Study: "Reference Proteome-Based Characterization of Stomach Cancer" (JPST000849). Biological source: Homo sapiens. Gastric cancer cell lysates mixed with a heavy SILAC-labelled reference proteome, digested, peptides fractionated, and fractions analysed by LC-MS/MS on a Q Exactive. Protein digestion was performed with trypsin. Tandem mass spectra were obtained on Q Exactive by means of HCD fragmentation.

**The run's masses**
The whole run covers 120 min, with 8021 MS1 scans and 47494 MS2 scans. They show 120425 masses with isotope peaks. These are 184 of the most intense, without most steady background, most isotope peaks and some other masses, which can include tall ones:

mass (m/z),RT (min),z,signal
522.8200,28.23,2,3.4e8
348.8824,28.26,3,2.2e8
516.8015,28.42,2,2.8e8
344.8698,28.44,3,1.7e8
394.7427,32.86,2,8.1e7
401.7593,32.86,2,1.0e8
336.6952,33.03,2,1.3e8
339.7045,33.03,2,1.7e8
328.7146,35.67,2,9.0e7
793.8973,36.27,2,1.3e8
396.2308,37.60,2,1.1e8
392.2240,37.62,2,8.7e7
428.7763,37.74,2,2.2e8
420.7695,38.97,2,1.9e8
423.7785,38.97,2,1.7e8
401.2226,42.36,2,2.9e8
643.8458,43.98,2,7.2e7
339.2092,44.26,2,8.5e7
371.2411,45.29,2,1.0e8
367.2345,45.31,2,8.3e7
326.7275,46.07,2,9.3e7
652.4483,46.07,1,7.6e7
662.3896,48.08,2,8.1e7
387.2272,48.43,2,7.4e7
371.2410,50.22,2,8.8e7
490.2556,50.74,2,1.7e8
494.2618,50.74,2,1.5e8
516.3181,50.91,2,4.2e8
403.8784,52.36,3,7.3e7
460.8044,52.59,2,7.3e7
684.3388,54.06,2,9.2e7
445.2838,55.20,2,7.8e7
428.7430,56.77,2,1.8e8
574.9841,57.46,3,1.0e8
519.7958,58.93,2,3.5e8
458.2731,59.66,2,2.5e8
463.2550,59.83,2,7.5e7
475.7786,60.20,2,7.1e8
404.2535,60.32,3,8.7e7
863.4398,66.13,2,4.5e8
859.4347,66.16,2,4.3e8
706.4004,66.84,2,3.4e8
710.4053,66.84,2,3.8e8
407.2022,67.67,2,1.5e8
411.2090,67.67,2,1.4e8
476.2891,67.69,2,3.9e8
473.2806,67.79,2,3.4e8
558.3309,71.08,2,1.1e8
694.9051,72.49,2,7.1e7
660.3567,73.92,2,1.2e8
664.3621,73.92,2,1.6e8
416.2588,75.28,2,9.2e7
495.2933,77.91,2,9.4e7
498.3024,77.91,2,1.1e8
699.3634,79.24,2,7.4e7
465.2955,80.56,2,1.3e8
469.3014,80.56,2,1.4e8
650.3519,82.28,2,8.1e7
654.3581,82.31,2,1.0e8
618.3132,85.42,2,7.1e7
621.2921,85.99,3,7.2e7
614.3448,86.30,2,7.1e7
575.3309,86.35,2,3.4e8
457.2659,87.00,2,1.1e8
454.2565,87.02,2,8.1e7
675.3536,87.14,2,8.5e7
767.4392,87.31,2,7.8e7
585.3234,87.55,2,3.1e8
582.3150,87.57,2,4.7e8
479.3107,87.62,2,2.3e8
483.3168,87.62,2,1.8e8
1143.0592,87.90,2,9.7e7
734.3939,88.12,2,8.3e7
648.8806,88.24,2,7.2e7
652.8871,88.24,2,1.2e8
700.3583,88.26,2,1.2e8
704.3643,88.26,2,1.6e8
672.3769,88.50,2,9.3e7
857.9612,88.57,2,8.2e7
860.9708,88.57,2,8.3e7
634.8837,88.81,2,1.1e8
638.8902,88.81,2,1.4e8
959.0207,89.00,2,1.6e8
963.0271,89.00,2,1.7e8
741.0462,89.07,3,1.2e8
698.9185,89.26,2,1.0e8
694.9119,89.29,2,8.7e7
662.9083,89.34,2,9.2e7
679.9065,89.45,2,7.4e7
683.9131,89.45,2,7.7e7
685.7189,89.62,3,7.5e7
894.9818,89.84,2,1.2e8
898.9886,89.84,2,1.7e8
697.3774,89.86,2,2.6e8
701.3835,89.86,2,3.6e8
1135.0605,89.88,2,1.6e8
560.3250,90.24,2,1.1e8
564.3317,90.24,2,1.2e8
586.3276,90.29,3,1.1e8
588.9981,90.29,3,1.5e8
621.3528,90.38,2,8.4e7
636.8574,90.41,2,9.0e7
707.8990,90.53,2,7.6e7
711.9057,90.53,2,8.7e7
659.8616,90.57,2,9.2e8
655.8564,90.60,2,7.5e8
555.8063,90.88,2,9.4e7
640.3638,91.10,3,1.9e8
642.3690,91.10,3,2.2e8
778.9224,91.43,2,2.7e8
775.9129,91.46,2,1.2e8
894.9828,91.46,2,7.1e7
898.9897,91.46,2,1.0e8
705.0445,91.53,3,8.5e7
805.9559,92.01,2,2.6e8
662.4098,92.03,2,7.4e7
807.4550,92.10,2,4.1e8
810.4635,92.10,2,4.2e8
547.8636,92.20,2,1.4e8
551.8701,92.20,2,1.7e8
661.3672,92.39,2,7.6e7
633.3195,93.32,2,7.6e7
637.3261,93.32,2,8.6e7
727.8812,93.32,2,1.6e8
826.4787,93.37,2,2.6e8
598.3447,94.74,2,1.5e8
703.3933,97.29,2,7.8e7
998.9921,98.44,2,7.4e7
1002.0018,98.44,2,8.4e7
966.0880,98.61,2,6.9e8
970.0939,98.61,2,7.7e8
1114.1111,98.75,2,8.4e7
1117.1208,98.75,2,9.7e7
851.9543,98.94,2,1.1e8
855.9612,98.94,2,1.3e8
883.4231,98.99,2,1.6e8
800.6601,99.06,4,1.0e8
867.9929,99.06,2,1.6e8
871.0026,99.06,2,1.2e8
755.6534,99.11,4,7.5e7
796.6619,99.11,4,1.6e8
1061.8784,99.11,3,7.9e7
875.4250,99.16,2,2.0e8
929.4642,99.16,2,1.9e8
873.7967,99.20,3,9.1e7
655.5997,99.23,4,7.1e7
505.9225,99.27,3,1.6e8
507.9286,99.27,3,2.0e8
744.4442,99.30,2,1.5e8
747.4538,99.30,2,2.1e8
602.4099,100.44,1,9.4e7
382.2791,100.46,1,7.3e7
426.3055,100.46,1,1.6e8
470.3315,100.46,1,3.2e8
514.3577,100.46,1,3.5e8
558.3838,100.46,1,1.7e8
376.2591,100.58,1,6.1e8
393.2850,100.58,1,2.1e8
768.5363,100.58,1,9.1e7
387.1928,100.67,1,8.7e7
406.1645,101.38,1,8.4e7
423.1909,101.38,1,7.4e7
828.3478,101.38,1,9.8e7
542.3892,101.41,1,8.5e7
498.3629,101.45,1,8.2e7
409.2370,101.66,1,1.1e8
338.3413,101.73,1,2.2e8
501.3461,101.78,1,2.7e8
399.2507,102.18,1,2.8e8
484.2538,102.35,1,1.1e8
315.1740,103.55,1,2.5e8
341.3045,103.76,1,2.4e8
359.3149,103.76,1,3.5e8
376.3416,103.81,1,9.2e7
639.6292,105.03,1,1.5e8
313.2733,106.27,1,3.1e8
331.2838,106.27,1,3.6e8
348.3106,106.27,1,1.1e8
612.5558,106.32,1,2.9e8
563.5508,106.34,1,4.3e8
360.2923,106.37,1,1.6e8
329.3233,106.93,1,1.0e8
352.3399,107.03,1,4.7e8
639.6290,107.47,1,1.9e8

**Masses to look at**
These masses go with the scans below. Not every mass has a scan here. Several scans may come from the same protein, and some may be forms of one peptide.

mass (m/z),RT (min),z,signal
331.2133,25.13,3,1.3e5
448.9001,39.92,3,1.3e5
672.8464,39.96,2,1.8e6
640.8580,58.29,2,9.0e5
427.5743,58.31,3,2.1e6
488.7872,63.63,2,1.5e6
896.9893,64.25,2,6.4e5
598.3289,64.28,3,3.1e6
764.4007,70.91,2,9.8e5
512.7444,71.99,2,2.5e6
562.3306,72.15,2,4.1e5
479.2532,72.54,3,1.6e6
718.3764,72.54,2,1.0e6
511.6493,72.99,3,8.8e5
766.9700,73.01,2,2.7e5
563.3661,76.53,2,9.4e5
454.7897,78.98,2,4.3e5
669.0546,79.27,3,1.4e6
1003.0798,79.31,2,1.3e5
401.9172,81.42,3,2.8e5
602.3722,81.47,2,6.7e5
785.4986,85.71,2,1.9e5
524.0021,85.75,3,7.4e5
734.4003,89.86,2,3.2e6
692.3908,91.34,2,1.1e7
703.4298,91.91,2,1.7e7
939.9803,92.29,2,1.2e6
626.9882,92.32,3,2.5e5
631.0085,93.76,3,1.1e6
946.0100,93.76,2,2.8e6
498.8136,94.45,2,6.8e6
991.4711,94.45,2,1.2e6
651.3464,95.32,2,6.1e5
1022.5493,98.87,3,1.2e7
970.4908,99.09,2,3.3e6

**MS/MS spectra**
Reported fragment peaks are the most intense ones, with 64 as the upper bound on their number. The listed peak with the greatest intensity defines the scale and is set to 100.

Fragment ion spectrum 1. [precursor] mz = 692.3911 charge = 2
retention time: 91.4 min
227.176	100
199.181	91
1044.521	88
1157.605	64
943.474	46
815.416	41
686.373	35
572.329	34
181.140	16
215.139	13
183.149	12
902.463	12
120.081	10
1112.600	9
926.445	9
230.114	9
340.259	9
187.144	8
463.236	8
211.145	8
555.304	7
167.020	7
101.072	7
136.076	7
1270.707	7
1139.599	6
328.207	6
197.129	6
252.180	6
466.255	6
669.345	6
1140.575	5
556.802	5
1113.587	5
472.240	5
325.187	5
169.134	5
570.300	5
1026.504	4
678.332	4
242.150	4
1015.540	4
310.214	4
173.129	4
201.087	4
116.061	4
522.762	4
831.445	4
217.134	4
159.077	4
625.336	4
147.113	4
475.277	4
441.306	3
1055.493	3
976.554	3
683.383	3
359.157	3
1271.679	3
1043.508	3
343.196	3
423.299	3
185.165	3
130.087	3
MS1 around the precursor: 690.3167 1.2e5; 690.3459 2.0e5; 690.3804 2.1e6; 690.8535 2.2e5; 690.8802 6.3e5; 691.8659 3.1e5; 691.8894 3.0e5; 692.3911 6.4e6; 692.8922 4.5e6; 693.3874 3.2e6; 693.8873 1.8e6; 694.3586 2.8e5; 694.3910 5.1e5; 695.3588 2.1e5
Assignment: ILLTQENPFFR[Label:13C(6)] (prob. 99%)
From: RNA cytosine C(5)-methyltransferase NSUN2 (NSUN2, Q08J23)
Ions assigned: y1 181.14 | y2 328.21 | y3 475.28 | y4 572.33 | y5 686.37 | y6 815.42 | y7 943.47 | y7(2+) 472.24 | y8 1044.52 | y8(2+) 522.76 | y9 1157.61 | b2 227.18 | b3 340.26 | b4 441.31 | y4-NH3 555.30 | y5-NH3 669.35 | y7-NH3 926.45 | y7-H2O(2+) 463.24 | y8-H2O 1026.50 | y9-H2O 1139.60 | y9-NH3 1140.58 | y9-H2O(2+) 570.30 | b4-H2O 423.30 | a2 199.18 | precursor-H2O(2+) 683.38 | internal LT-CO 187.14 | internal LT-H2O 197.13 | internal LT 215.14 | internal TQ 230.11 | internal LTQ-H2O 325.19 | internal LTQ 343.20 | internal TQE 359.16 | Imm-Q 101.07 | Imm-F 120.08

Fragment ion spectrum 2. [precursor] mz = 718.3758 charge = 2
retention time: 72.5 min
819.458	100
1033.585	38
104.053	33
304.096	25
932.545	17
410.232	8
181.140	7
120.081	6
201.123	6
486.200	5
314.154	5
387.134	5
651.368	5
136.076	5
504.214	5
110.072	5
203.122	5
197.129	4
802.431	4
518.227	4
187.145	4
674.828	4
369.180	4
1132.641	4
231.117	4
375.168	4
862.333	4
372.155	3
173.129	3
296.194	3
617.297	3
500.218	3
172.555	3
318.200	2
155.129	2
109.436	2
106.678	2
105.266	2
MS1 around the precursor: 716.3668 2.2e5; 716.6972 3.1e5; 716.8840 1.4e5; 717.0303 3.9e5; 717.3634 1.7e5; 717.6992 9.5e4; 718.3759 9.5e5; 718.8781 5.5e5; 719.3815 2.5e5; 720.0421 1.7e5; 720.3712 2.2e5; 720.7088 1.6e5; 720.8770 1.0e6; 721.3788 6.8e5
Assignment: GDMVTLPAGIYHR[Label:13C(6)] (prob. 99%)
From: Acireductone dioxygenase (ADI1, Q9BV57)
Ions assigned: y1 181.14 | y2 318.20 | y5 651.37 | y7 819.46 | y7(2+) 410.23 | y8 932.55 | y9 1033.59 | b3 304.10 | b5 504.21 | b6 617.30 | y7-NH3 802.43 | b5-H2O 486.20 | internal VT-CO 173.13 | internal VT 201.12 | internal MV-CO 203.12 | internal MV 231.12 | Imm-M 104.05 | Imm-H 110.07 | Imm-Y 136.08

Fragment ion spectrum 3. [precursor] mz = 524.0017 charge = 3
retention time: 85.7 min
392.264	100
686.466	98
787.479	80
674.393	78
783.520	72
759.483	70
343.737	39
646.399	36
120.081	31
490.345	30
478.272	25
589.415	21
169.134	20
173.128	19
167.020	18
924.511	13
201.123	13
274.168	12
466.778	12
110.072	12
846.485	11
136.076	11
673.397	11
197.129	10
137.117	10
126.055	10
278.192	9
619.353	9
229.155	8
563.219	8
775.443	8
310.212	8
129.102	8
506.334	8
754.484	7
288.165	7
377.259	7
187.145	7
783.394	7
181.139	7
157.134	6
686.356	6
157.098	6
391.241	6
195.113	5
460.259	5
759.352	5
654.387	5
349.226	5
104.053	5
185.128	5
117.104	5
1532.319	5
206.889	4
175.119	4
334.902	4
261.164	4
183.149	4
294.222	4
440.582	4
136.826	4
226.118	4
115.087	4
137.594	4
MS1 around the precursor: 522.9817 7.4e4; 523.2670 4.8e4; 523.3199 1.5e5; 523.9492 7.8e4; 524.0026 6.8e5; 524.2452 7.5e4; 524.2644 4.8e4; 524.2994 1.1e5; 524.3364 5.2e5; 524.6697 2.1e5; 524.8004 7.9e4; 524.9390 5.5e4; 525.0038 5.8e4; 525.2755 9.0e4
Assignment: R[Label:13C(6)]VESPVLPPVLVPR[Label:13C(6)] (prob. 99%)
From: Mothers against decapentaplegic homolog 5 (SMAD5, Q99717) (or a close relative)
Ions assigned: y1 181.14 | y2 278.19 | y3 377.26 | y4 490.35 | y5 589.42 | y6 686.47 | y6(2+) 343.74 | y7 783.52 | y7(2+) 392.26 | b3 391.24 | b4 478.27 | b5(2+) 288.17 | b6 674.39 | b7 787.48 | y2-NH3 261.16 | b4-H2O 460.26 | a6 646.40 | a7 759.48 | internal PV-CO 169.13 | internal PP 195.11 | internal PV 197.13 | internal PVL 310.21 | internal PPVLV 506.33

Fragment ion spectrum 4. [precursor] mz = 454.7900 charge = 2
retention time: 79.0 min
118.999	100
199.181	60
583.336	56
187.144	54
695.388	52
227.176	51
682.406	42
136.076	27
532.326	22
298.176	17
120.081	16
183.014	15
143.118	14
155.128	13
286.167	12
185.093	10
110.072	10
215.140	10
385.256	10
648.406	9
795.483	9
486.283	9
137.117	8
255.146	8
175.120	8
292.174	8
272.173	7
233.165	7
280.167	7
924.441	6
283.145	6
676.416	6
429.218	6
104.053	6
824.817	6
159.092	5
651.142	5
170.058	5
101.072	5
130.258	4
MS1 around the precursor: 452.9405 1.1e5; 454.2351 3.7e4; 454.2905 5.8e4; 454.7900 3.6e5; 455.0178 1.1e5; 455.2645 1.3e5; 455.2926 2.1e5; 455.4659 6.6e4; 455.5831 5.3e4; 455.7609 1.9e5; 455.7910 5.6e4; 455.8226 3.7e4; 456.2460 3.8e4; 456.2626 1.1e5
Assignment: LLVPSLMK[Label:13C(6)15N(2)] (prob. 99%)
From: Ubiquitin conjugation factor E4 B (UBE4B, O95155)
Ions assigned: y1 155.13 | y2 286.17 | y4 486.28 | y5 583.34 | y5(2+) 292.17 | y6 682.41 | y7 795.48 | b2 227.18 | y1-H2O 137.12 | a2 199.18 | internal PSL-H2O 280.17 | internal PSL 298.18 | internal PSLM 429.22 | Imm-M 104.05

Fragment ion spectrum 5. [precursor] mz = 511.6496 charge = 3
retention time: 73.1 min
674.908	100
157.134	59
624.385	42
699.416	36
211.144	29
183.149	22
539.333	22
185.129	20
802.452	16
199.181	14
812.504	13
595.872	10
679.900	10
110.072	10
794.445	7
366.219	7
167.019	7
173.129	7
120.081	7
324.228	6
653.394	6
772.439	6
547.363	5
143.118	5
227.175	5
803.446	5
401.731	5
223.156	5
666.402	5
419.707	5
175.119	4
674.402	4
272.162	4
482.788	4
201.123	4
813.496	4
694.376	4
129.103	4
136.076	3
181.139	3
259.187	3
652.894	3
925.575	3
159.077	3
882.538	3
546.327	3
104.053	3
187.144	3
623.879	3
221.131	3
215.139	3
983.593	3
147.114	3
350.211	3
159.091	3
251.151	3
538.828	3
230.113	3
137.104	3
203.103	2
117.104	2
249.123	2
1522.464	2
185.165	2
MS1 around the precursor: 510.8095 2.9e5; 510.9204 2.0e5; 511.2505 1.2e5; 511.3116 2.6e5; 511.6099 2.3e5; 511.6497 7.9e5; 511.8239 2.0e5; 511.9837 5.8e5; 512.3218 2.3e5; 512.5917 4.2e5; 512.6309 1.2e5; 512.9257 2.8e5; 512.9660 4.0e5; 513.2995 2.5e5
Assignment: AITGILR[Label:13C(6)]PPLEQGR[Label:13C(6)] (prob. 99%)
From: Periplakin (PPL, O60437)
Ions assigned: y1 181.14 | y3 366.22 | y7 802.45 | y7(2+) 401.73 | y8(2+) 482.79 | y9(2+) 539.33 | y10(2+) 595.87 | y11(2+) 624.39 | y12(2+) 674.91 | b2 185.13 | y2-NH3 221.13 | y12-NH3(2+) 666.40 | a2 157.13 | internal TG 159.08 | internal PL-CO 183.15 | internal IT-CO 187.14 | internal IL-CO 199.18 | internal PL 211.14 | internal IT 215.14 | internal IL 227.18 | internal ITG 272.16

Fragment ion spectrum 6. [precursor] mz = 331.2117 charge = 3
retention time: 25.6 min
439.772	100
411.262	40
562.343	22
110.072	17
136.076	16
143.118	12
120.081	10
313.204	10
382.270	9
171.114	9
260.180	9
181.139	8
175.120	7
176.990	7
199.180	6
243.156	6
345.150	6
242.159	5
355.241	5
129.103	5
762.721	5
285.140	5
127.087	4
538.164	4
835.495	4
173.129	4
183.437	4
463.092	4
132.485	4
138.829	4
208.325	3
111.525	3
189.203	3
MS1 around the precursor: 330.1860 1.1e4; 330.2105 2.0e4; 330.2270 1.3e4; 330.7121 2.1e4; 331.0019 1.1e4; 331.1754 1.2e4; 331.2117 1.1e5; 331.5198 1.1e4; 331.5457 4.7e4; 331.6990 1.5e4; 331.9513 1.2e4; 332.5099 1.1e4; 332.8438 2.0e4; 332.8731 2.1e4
Assignment: LGPR[Label:13C(6)]PGGLGR[Label:13C(6)] (prob. 70%)
From: Ankyrin repeat and LEM domain-containing protein 2 (ANKLE2, Q86XL3), if the peptide is right
Ions assigned: y1 181.14 | y6 562.34 | y7(3+) 242.16 | y8(2+) 411.26 | y9(2+) 439.77 | b2 171.11 | a2 143.12 | internal PR[Label:13C(6)] 260.18

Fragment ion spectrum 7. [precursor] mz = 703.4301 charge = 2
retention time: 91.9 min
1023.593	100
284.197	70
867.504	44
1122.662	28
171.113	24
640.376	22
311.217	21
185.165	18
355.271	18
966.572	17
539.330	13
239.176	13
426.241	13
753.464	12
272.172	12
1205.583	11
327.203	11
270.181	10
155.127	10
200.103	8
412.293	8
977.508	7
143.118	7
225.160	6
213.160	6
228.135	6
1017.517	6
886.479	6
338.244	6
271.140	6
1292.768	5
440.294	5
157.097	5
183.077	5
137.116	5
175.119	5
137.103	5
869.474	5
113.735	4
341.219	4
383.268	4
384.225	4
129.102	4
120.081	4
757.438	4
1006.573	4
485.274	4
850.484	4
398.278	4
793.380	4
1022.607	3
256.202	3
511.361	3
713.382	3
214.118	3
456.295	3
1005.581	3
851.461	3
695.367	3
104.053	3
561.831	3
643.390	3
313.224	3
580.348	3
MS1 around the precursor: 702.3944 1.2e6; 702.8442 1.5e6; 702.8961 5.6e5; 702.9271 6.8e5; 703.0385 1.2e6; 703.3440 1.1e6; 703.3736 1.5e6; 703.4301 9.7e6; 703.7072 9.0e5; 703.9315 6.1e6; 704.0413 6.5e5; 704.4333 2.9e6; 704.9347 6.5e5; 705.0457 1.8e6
Assignment: LGLVGVNLTLDGVK[Label:13C(6)15N(2)] (prob. 99%)
From: ATP-citrate synthase (ACLY, P53396)
Ions assigned: y1 155.13 | y3 311.22 | y4 426.24 | y5 539.33 | y6 640.38 | y7 753.46 | y8 867.50 | y9 966.57 | y10 1023.59 | y11 1122.66 | y11(2+) 561.83 | y13 1292.77 | b2 171.11 | b3 284.20 | b4 383.27 | y1-H2O 137.12 | y8-NH3 850.48 | y10-H2O 1005.58 | y10-NH3 1006.57 | a2 143.12 | a3 256.20 | a4 355.27 | internal VG-CO 129.10 | internal VG 157.10 | internal LV-CO 185.17 | internal LV 213.16 | internal VN 214.12 | internal NL 228.14 | internal GLV 270.18 | internal GVN 271.14 | internal VNL 327.20 | internal GVNL 384.23

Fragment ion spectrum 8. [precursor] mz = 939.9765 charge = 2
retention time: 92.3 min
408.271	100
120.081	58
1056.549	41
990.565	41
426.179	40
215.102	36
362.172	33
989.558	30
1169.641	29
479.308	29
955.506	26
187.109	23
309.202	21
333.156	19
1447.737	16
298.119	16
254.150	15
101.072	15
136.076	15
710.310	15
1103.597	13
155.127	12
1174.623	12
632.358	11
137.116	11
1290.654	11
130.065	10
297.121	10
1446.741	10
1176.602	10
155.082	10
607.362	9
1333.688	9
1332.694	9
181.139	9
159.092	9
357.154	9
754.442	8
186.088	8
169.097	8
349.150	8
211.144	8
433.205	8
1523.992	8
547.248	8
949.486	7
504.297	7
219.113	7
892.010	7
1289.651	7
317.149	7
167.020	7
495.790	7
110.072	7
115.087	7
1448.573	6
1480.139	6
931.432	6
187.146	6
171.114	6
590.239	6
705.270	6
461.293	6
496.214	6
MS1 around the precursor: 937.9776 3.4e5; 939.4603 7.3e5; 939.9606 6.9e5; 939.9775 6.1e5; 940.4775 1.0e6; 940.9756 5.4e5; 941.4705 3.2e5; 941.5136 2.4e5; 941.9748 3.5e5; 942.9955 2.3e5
Assignment: DVFANYLTSNFQAPGVK[Label:13C(6)15N(2)] (prob. 99%)
From: Zinc finger CCHC domain-containing protein 8 (ZCCHC8, Q6NZY4)
Ions assigned: y1 155.13 | y4 408.27 | y5 479.31 | y6 607.36 | y7 754.44 | y9 955.51 | y10 1056.55 | y11 1169.64 | y12 1332.69 | y13 1446.74 | b2 215.10 | b3 362.17 | b4 433.21 | b5 547.25 | b6 710.31 | y1-H2O 137.12 | a2 187.11 | internal PG 155.08 | internal AP 169.10 | internal AN 186.09 | internal FA 219.11 | internal PGV 254.15 | internal FAN 333.16 | internal ANY 349.15 | Imm-Q 101.07 | Imm-F 120.08 | Imm-Y 136.08 | y12+i 1333.69 | y13+i 1447.74

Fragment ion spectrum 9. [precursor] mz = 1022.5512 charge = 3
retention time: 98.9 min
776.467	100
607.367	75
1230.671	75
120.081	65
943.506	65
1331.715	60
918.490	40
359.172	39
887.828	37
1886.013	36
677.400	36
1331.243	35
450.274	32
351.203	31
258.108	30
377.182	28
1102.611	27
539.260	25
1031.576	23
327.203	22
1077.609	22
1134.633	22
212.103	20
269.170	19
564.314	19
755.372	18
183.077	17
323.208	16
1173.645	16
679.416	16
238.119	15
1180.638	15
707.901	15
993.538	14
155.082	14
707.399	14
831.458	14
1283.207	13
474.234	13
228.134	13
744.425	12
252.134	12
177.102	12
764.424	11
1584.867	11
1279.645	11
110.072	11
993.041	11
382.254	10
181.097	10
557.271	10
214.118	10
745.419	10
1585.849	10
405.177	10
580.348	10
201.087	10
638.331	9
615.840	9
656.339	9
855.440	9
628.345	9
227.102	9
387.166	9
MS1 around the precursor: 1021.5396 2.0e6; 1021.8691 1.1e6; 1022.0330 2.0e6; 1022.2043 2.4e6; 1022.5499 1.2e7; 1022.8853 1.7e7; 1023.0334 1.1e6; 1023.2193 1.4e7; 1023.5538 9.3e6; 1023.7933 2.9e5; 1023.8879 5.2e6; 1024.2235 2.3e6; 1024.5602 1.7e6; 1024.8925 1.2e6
Assignment: EAGFPPGVVNIVPGFGPTVGAAISSHPQINK[Label:13C(6)15N(2)] (prob. 99%)
From: Retinaldehyde dehydrogenase 3 (ALDH1A3, P47895)
Ions assigned: y2 269.17 | y3 382.25 | y5 607.37 | y6 744.43 | y7 831.46 | y8 918.49 | y9 1031.58 | y10 1102.61 | y11 1173.65 | y12 1230.67 | y12(2+) 615.84 | y15(2+) 764.42 | y16 1584.87 | y19 1886.01 | y19(2+) 943.51 | y20(2+) 993.04 | y27(2+) 1331.24 | b2 201.09 | b3 258.11 | b4 405.18 | b8 755.37 | b12 1180.64 | b2-H2O 183.08 | b4-H2O 387.17 | a4 377.18 | internal PG 155.08 | internal VN 214.12 | internal NI 228.13 | internal PPG 252.13 | internal VNI 327.20 | internal PPGV 351.20 | internal PGFG 359.17 | internal PPGVV 450.27 | internal PGFGPT 557.27 | internal PPGVVN 564.31 | internal PGVVNI 580.35 | Imm-H 110.07 | Imm-F 120.08 | y20(2+)+i 993.54

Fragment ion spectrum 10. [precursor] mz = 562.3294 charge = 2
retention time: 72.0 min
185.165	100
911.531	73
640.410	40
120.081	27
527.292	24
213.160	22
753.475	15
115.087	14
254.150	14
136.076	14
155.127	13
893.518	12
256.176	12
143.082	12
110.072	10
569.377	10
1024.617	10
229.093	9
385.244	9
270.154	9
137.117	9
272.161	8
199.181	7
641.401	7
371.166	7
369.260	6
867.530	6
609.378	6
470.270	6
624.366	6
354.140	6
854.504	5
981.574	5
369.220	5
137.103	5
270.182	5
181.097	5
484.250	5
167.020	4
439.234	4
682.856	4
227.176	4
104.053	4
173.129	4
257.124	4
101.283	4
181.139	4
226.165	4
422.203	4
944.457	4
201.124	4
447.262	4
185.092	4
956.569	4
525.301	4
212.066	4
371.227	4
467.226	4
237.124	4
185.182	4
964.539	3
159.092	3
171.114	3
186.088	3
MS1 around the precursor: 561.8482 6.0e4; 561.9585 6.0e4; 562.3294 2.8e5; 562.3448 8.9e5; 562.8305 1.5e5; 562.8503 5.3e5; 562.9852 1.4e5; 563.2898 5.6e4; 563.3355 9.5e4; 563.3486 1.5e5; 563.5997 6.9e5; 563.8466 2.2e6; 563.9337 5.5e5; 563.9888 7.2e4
Assignment: AANNIASLLTK[Label:13C(6)15N(2)] (prob. 90%)
From: tRNA (guanine(6)-N(2))-methyltransferase THUMP3 (THUMPD3, Q9BV44)
Ions assigned: y1 155.13 | y2 256.18 | y3 369.26 | y5 569.38 | y6 640.41 | y8 867.53 | y9 981.57 | b2 143.08 | b3 257.12 | b4 371.17 | b5 484.25 | y1-H2O 137.12 | y9-NH3 964.54 | b4-NH3 354.14 | b5-NH3 467.23 | a2 115.09 | internal IAS-H2O 254.15 | internal IAS 272.16 | internal IASL 385.24

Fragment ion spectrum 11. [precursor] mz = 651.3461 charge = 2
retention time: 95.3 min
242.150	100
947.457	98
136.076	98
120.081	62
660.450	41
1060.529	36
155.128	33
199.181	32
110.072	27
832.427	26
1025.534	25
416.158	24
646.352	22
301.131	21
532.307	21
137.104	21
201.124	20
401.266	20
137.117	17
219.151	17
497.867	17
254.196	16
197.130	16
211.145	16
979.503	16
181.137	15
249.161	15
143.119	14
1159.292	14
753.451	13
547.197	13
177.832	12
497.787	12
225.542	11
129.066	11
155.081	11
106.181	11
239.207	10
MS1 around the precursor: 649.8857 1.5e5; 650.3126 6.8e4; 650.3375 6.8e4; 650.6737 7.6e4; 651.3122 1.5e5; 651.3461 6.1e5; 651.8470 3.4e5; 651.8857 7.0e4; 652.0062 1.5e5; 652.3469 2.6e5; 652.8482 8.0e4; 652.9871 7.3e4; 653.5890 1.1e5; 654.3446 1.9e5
Assignment: AGLIDWNMFVK[Label:13C(6)15N(2)] (prob. 99%)
From: Periplakin (PPL, O60437)
Ions assigned: y1 155.13 | y2 254.20 | y3 401.27 | y4 532.31 | y5 646.35 | y6 832.43 | y7 947.46 | b2 129.07 | b3 242.15 | y1-H2O 137.12 | internal WN 301.13 | internal DWN 416.16 | internal DWNM 547.20 | Imm-F 120.08

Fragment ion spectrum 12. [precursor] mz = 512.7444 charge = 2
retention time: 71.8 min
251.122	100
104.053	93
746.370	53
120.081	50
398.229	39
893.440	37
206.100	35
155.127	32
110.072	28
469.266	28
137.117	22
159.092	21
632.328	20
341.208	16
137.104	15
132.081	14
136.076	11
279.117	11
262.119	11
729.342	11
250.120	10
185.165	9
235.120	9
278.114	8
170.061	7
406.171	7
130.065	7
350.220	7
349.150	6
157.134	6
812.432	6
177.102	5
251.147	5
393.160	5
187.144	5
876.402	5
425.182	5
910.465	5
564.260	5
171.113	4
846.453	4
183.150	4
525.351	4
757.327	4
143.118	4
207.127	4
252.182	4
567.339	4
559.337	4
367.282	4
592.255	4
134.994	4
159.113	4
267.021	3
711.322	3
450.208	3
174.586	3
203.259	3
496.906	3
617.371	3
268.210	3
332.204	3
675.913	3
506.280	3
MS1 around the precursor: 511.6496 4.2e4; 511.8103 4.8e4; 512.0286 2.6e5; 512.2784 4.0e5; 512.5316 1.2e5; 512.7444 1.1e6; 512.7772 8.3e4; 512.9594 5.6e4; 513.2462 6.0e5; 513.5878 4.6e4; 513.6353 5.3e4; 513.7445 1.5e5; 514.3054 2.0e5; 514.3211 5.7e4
Assignment: MFNYAGWK[Label:13C(6)15N(2)] (prob. 99%)
From: Ceramide synthase 2 (CERS2, Q96G23)
Ions assigned: y1 155.13 | y2 341.21 | y3 398.23 | y4 469.27 | y5 632.33 | y6 746.37 | y7 893.44 | b2 279.12 | b3 393.16 | y1-H2O 137.12 | y6-NH3 729.34 | a2 251.12 | internal NY-CO 250.12 | internal FN 262.12 | internal NY 278.11 | internal NYA 349.15 | internal NYAG 406.17 | internal FNY 425.18 | Imm-M 104.05 | Imm-F 120.08 | Imm-Y 136.08 | Imm-W 159.09

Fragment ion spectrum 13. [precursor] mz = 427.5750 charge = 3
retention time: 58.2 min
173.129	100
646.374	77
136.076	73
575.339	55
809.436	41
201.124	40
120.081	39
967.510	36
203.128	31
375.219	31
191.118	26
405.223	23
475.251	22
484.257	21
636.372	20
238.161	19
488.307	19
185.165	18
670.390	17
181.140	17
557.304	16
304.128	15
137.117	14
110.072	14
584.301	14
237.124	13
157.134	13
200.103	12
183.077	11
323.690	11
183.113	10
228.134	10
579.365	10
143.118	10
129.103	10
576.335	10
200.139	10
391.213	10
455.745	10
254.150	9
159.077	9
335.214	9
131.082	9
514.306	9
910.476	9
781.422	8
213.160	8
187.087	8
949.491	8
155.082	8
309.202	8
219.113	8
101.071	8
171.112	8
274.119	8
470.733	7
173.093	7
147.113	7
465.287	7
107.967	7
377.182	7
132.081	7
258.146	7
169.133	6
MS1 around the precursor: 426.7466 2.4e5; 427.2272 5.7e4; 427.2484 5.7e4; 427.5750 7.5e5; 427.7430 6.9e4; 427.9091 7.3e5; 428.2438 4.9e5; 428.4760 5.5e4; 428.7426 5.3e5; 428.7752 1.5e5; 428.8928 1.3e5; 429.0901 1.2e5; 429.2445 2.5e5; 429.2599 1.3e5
Assignment: LSLGTYASLHGR[Label:13C(6)] (prob. 99%)
From: LIM domain and actin-binding protein 1 (LIMA1, Q9UHB6)
Ions assigned: y1 181.14 | y2 238.16 | y3 375.22 | y4 488.31 | y5 575.34 | y6 646.37 | y6(2+) 323.69 | y7 809.44 | y7(2+) 405.22 | y8 910.48 | y8(2+) 455.75 | y9 967.51 | y9(2+) 484.26 | b2 201.12 | y9-H2O 949.49 | y9-H2O(2+) 475.25 | b2-H2O 183.11 | a2 173.13 | internal GT-CO 131.08 | internal LG-CO 143.12 | internal GT 159.08 | internal LG 171.11 | internal SLG 258.15 | Imm-H 110.07 | Imm-Y 136.08

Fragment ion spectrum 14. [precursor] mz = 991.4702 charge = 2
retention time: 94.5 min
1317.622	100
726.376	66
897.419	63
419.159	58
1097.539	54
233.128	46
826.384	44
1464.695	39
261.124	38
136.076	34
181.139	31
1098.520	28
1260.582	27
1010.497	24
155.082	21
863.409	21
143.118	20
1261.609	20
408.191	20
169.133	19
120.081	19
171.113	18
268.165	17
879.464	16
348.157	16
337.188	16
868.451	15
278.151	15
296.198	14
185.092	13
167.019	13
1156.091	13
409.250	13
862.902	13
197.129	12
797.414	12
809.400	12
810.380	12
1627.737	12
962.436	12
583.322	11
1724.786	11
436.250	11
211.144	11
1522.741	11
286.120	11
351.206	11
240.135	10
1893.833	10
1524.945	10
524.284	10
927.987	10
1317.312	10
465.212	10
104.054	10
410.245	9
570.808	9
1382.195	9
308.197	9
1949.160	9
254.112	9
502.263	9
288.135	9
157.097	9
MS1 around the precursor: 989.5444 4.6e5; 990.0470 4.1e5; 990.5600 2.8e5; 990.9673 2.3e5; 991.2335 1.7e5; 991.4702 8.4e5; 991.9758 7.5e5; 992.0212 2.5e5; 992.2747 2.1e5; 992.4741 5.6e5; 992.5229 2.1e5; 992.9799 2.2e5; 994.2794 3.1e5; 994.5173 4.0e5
Assignment: GISPYFGYSIAGNMDLDR[Label:13C(6)] (prob. 90%)
From: Integrin alpha-6 (ITGA6, P23229)
Ions assigned: y1 181.14 | y3 409.25 | y4 524.28 | y7 826.38 | y8 897.42 | y9 1010.50 | y10 1097.54 | y11 1260.58 | y12 1317.62 | y13 1464.70 | y14 1627.74 | y15 1724.79 | y15(2+) 862.90 | b2 171.11 | y2-H2O 278.15 | b3-H2O 240.14 | b4-H2O 337.19 | a2 143.12 | internal SP-CO 157.10 | internal SP 185.09 | internal PY-CO 233.13 | internal PY 261.12 | internal SPY 348.16 | internal PYF 408.19 | internal PYFG 465.21 | Imm-M 104.05 | Imm-F 120.08 | Imm-Y 136.08 | y15(2+)+i 863.41

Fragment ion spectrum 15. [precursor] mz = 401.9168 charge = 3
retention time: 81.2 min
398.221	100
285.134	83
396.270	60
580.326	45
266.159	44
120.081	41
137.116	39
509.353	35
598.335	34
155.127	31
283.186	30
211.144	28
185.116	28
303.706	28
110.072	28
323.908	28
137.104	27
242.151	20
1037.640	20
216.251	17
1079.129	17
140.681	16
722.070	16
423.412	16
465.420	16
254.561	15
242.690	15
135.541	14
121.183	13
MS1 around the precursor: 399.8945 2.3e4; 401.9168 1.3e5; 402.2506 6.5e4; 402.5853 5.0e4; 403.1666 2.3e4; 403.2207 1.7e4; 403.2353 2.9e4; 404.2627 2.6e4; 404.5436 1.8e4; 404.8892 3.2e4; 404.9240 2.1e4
Assignment: FHLISPLIQK[Label:13C(6)15N(2)] (prob. 99%)
From: Nardilysin (NRDC, O43847)
Ions assigned: y1 155.13 | y2 283.19 | y3 396.27 | y4 509.35 | y5(2+) 303.71 | b2 285.13 | b3 398.22 | b5 598.34 | y1-H2O 137.12 | y2-NH3 266.16 | b5-H2O 580.33 | internal PL 211.14 | internal IQ 242.15 | Imm-H 110.07 | Imm-F 120.08

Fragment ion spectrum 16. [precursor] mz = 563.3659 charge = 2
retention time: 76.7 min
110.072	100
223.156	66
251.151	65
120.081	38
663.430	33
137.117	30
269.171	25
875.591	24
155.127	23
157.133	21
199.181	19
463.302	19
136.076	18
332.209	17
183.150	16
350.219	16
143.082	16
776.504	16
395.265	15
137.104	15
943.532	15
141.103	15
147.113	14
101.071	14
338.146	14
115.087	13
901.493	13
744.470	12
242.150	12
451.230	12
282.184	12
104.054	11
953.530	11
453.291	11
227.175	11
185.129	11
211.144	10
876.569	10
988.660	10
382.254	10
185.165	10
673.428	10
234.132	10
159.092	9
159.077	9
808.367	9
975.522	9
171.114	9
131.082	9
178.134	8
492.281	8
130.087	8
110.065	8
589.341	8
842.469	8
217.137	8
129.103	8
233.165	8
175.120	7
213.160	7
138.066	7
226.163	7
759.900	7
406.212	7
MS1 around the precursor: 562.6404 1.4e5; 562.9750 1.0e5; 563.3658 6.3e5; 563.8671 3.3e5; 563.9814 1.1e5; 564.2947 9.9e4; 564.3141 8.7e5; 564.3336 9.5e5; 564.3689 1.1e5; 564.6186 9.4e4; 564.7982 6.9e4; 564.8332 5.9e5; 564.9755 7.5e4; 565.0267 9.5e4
Assignment: HLVLPIALNK[Label:13C(6)15N(2)] (prob. 99%)
From: Integrator complex subunit 14 (INTS14, Q96SY0)
Ions assigned: y1 155.13 | y2 269.17 | y3 382.25 | y4 453.29 | y6 663.43 | y7 776.50 | y8 875.59 | y9 988.66 | b2 251.15 | b3 350.22 | b4 463.30 | b6 673.43 | b7 744.47 | y1-H2O 137.12 | b3-H2O 332.21 | a2 223.16 | internal IA-CO 157.13 | internal LP-CO 183.15 | internal IA 185.13 | internal LV-CO 185.17 | internal LP 211.14 | internal LV 213.16 | internal LPIA 395.27 | Imm-H 110.07

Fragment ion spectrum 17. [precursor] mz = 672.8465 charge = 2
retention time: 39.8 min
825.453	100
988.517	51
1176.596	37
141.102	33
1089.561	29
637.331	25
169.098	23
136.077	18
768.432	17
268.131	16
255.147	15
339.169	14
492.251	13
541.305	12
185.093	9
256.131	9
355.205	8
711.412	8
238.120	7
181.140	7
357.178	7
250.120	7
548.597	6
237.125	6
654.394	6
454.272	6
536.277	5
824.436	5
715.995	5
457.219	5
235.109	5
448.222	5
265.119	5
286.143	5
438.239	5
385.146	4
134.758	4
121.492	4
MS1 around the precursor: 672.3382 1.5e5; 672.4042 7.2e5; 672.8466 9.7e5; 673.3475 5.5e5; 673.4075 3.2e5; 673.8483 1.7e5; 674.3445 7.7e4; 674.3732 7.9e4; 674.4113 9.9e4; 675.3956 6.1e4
Assignment: APSTYGGGLSVSSR[Label:13C(6)] (prob. 99%)
From: Keratin, type I cytoskeletal 16 (KRT16, P08779) (or a close relative), a common contaminant
Ions assigned: y1 181.14 | y3 355.21 | y4 454.27 | y5 541.31 | y6 654.39 | y7 711.41 | y8 768.43 | y9 825.45 | y10 988.52 | y11 1089.56 | y12 1176.60 | y13(2+) 637.33 | b2 169.10 | b3 256.13 | b4 357.18 | y11-H2O(2+) 536.28 | b3-H2O 238.12 | b4-H2O 339.17 | a2 141.10 | internal PS 185.09 | internal TY-CO 237.13 | internal TY 265.12 | internal PST-H2O 268.13 | internal PST 286.14 | Imm-Y 136.08

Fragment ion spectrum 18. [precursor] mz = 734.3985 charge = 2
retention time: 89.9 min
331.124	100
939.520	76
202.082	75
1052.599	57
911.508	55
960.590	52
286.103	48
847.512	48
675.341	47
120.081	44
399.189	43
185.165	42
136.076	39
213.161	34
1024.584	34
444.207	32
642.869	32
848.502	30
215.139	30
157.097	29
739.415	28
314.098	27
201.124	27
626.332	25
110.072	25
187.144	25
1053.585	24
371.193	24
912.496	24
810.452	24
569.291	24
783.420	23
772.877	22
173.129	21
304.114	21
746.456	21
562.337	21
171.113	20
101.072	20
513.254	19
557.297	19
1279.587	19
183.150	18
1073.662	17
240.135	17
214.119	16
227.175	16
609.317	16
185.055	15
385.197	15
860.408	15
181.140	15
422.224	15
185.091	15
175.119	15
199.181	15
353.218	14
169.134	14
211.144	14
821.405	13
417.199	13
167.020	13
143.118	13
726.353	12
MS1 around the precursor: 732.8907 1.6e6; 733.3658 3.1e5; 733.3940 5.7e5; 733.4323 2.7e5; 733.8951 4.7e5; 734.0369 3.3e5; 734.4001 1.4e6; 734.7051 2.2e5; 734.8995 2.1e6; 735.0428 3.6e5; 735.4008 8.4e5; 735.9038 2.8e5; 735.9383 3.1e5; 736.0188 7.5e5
Assignment: SNEILTAIIQGM[Oxidation]R[Label:13C(6)] (prob. 99%)
From: Importin subunit beta-1 (KPNB1, Q14974)
Ions assigned: y1 181.14 | y3 385.20 | y4 513.25 | y5 626.33 | y6 739.42 | y7 810.45 | y8 911.51 | y9 1024.58 | b2 202.08 | b3 331.12 | b4 444.21 | b5 557.30 | y5-CH4SO 562.34 | y5-NH3 609.32 | y7-CH4SO 746.46 | y8-CH4SO 847.51 | y9-CH4SO 960.59 | b2-NH3 185.06 | b3-NH3 314.10 | Imm-Q 101.07

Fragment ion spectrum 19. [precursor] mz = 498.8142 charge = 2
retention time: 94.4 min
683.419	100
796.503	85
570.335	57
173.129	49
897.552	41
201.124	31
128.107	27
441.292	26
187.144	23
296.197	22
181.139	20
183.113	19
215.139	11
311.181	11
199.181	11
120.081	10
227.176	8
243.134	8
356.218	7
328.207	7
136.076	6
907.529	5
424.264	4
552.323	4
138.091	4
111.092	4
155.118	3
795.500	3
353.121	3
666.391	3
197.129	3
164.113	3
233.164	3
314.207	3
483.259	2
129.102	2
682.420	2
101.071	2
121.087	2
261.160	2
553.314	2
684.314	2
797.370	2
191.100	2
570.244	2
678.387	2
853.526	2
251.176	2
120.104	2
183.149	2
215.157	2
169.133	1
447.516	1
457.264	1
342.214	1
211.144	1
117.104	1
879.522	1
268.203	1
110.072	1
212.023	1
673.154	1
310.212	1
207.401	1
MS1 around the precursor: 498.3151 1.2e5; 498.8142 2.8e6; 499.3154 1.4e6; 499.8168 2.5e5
Assignment: VTILELFR[Label:13C(6)] (prob. 99%)
From: Solute carrier family 2, facilitated glucose transporter member 1 (SLC2A1, P11166)
Ions assigned: y1 181.14 | y2 328.21 | y3 441.29 | y4 570.34 | y5 683.42 | y5(2+) 342.21 | y6 796.50 | y7 897.55 | b2 201.12 | b3 314.21 | y1-NH3 164.11 | y2-NH3 311.18 | y3-NH3 424.26 | y4-H2O 552.32 | y5-NH3 666.39 | b2-H2O 183.11 | b3-H2O 296.20 | a2 173.13 | internal TI-CO 187.14 | internal TI-H2O 197.13 | internal IL-CO 199.18 | internal TI 215.14 | internal IL 227.18 | internal LF-CO 233.16 | internal LE 243.13 | internal LF 261.16 | internal ILE 356.22 | internal TILE 457.26 | Imm-F 120.08

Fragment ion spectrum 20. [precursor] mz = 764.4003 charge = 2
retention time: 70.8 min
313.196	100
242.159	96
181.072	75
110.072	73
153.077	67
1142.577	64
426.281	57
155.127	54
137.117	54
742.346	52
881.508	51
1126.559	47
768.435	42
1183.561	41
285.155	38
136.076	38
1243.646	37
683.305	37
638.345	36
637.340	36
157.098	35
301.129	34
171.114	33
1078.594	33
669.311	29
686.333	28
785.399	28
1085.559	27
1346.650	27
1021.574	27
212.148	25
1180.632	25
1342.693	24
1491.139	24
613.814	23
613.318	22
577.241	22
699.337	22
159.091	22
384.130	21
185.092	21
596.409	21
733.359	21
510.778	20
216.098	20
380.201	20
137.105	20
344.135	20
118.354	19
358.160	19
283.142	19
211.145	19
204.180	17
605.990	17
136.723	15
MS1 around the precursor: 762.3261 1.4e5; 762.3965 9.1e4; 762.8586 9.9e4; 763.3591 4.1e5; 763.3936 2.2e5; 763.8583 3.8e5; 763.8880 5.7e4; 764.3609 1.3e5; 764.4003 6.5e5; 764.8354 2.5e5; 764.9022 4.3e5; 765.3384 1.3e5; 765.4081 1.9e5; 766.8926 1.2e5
Assignment: IGNTGGM[Oxidation]LDNILASK[Label:13C(6)15N(2)] (prob. 99%)
From: ATP-citrate synthase (ACLY, P53396)
Ions assigned: y1 155.13 | y2 242.16 | y3 313.20 | y4 426.28 | y7 768.44 | y12 1243.65 | b2 171.11 | b3 285.16 | y1-H2O 137.12 | y10-CH4SO 1021.57 | y11-CH4SO 1078.59 | y12-H2O(2+) 613.32 | y12-NH3(2+) 613.81 | y14-NH3(2+) 699.34 | internal TGG 216.10

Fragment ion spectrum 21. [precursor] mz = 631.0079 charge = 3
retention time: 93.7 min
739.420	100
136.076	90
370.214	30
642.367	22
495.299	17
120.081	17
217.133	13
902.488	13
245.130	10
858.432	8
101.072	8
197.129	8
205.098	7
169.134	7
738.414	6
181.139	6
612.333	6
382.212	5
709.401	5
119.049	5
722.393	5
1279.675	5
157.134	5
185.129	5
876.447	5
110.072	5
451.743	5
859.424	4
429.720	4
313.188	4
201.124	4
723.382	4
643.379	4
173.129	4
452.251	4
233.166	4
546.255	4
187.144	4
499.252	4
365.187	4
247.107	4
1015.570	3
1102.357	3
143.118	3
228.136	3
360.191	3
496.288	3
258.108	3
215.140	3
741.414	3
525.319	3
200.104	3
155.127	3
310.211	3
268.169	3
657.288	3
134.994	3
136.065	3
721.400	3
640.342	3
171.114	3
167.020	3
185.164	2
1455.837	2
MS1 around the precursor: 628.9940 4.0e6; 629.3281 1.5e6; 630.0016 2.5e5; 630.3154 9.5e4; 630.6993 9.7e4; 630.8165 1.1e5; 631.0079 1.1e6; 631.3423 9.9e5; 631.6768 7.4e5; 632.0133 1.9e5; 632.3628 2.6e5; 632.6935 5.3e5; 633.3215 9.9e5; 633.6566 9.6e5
Assignment: LAQEGIYTLYPFINSR[Label:13C(6)] (prob. 99%)
From: RNA cytosine C(5)-methyltransferase NSUN2 (NSUN2, Q08J23)
Ions assigned: y1 181.14 | y2 268.17 | y3 382.21 | y4 495.30 | y5 642.37 | y6 739.42 | y6(2+) 370.21 | y7 902.49 | y7(2+) 451.74 | y8 1015.57 | y10 1279.68 | y10(2+) 640.34 | b2 185.13 | b3 313.19 | b5 499.25 | b6 612.33 | b8 876.45 | y3-NH3 365.19 | y6-H2O 721.40 | y6-NH3 722.39 | b8-H2O 858.43 | b8-NH3 859.42 | a2 157.13 | internal GI-CO 143.12 | internal GI 171.11 | internal TL-CO 187.14 | internal TL-H2O 197.13 | internal AQ 200.10 | internal TL 215.14 | internal PF-CO 217.13 | internal IN 228.14 | internal PF 245.13 | internal QE 258.11 | Imm-Q 101.07 | Imm-F 120.08 | Imm-Y 136.08

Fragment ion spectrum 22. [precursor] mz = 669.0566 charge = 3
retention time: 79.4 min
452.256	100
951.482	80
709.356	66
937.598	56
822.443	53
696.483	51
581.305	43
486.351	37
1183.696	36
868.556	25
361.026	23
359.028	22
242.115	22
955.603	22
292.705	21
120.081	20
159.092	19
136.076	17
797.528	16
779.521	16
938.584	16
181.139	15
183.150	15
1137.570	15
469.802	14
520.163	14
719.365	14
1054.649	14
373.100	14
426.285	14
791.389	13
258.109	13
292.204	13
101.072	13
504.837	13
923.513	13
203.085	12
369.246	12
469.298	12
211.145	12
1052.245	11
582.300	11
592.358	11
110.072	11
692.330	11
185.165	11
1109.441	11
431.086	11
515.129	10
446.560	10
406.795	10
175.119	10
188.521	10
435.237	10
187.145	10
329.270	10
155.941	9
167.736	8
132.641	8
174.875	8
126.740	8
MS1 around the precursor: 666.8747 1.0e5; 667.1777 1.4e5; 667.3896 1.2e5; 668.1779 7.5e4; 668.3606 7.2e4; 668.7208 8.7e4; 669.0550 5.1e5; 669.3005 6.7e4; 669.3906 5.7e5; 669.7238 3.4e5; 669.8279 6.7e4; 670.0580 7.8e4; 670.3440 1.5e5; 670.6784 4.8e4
Assignment: LR[Label:13C(6)]PIPITASVEIQEPSSR[Label:13C(6)] (prob. 99%)
From: Integrin alpha-6 (ITGA6, P23229)
Ions assigned: y1 181.14 | y4 452.26 | y5 581.31 | y6 709.36 | y7 822.44 | y8 951.48 | y10 1137.57 | b4 486.35 | b5(2+) 292.20 | b6 696.48 | b7 797.53 | b8 868.56 | b9 955.60 | b11 1183.70 | b11(2+) 592.36 | y4-NH3 435.24 | y6-NH3 692.33 | b7-H2O 779.52 | b9-H2O 937.60 | b9-NH3 938.58 | b9-H2O(2+) 469.30 | internal PI-CO 183.15 | internal PI 211.15 | internal QE 258.11 | Imm-Q 101.07

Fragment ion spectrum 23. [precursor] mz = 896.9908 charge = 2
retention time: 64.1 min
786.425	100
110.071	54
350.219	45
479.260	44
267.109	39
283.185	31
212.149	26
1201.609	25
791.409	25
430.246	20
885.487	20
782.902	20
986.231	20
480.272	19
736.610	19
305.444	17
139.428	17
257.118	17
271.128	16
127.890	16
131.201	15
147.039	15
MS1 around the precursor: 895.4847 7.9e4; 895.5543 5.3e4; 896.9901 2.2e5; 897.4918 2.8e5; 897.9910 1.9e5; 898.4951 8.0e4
Assignment: IVHELNTTVPTASFAGK[Label:13C(6)15N(2)] (prob. 99%)
From: Protein MIX23 (MIX23, Q4VC31)
Ions assigned: y2 212.15 | y3 283.19 | y4 430.25 | y8 786.43 | y9 885.49 | y12 1201.61 | b3 350.22 | b4 479.26 | b15(2+) 791.41 | b15-NH3(2+) 782.90 | internal HE 267.11 | Imm-H 110.07

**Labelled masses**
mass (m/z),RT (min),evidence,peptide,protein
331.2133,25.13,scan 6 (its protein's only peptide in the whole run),LGPR[Label:13C(6)]PGGLGR[Label:13C(6)] (uncertain),"ANKLE2, if the peptide is right (rests on one peptide)"
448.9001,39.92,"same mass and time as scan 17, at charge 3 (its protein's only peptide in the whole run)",APSTYGGGLSVSSR[Label:13C(6)],"KRT16 (or a close relative), a contaminant (rests on one peptide)"
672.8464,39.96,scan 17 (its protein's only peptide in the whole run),APSTYGGGLSVSSR[Label:13C(6)],"KRT16 (or a close relative), a contaminant (rests on one peptide)"
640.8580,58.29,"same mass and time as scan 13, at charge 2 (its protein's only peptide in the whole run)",LSLGTYASLHGR[Label:13C(6)],LIMA1 (rests on one peptide)
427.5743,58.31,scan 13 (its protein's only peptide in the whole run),LSLGTYASLHGR[Label:13C(6)],LIMA1 (rests on one peptide)
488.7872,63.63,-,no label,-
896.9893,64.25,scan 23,IVHELNTTVPTASFAGK[Label:13C(6)15N(2)],MIX23
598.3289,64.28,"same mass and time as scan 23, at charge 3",IVHELNTTVPTASFAGK[Label:13C(6)15N(2)],MIX23
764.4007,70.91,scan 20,IGNTGGM[Oxidation]LDNILASK[Label:13C(6)15N(2)],ACLY
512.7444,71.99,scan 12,MFNYAGWK[Label:13C(6)15N(2)],CERS2
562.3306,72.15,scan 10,AANNIASLLTK[Label:13C(6)15N(2)],THUMPD3
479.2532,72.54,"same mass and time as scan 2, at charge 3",GDMVTLPAGIYHR[Label:13C(6)],ADI1
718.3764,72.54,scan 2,GDMVTLPAGIYHR[Label:13C(6)],ADI1
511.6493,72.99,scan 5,AITGILR[Label:13C(6)]PPLEQGR[Label:13C(6)],PPL
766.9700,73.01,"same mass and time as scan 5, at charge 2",AITGILR[Label:13C(6)]PPLEQGR[Label:13C(6)],PPL
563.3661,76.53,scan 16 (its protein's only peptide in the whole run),HLVLPIALNK[Label:13C(6)15N(2)],INTS14 (rests on one peptide)
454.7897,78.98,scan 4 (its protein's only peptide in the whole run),LLVPSLMK[Label:13C(6)15N(2)],UBE4B (rests on one peptide)
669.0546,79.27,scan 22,LR[Label:13C(6)]PIPITASVEIQEPSSR[Label:13C(6)],ITGA6
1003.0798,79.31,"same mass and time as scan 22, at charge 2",LR[Label:13C(6)]PIPITASVEIQEPSSR[Label:13C(6)],ITGA6
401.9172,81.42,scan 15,FHLISPLIQK[Label:13C(6)15N(2)],NRDC
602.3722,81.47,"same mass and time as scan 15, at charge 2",FHLISPLIQK[Label:13C(6)15N(2)],NRDC
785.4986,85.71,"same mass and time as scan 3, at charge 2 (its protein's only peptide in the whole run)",R[Label:13C(6)]VESPVLPPVLVPR[Label:13C(6)],SMAD5 (or a close relative) (rests on one peptide)
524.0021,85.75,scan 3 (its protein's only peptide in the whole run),R[Label:13C(6)]VESPVLPPVLVPR[Label:13C(6)],SMAD5 (or a close relative) (rests on one peptide)
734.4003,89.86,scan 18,SNEILTAIIQGM[Oxidation]R[Label:13C(6)],KPNB1
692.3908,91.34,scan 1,ILLTQENPFFR[Label:13C(6)],NSUN2
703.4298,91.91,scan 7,LGLVGVNLTLDGVK[Label:13C(6)15N(2)],ACLY
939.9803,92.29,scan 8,DVFANYLTSNFQAPGVK[Label:13C(6)15N(2)],ZCCHC8
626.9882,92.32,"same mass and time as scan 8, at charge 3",DVFANYLTSNFQAPGVK[Label:13C(6)15N(2)],ZCCHC8
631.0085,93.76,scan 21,LAQEGIYTLYPFINSR[Label:13C(6)],NSUN2
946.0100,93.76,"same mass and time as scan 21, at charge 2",LAQEGIYTLYPFINSR[Label:13C(6)],NSUN2
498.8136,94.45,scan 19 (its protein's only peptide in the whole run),VTILELFR[Label:13C(6)],SLC2A1 (rests on one peptide)
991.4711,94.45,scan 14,GISPYFGYSIAGNMDLDR[Label:13C(6)],ITGA6
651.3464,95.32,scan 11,AGLIDWNMFVK[Label:13C(6)15N(2)],PPL
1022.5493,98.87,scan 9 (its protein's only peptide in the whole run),EAGFPPGVVNIVPGFGPTVGAAISSHPQINK[Label:13C(6)15N(2)],ALDH1A3 (rests on one peptide)
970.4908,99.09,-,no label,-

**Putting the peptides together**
- Scans 1 and 21: 2 peptides of RNA cytosine C(5)-methyltransferase NSUN2 (NSUN2, Q08J23). These scans cover residues 603-618 and 629-639 of its 767 residues.
- Scans 5 and 11: 2 peptides of Periplakin (PPL, O60437). These scans cover residues 524-537 and 1677-1687 of its 1756 residues.
- Scans 7 and 20: 2 peptides of ATP-citrate synthase (ACLY, P53396). These scans cover residues 69-82 and 636-650 of its 1101 residues.
- Scans 14 and 22: 2 peptides of Integrin alpha-6 (ITGA6, P23229). These scans cover residues 466-483 and 616-633 of its 1130 residues.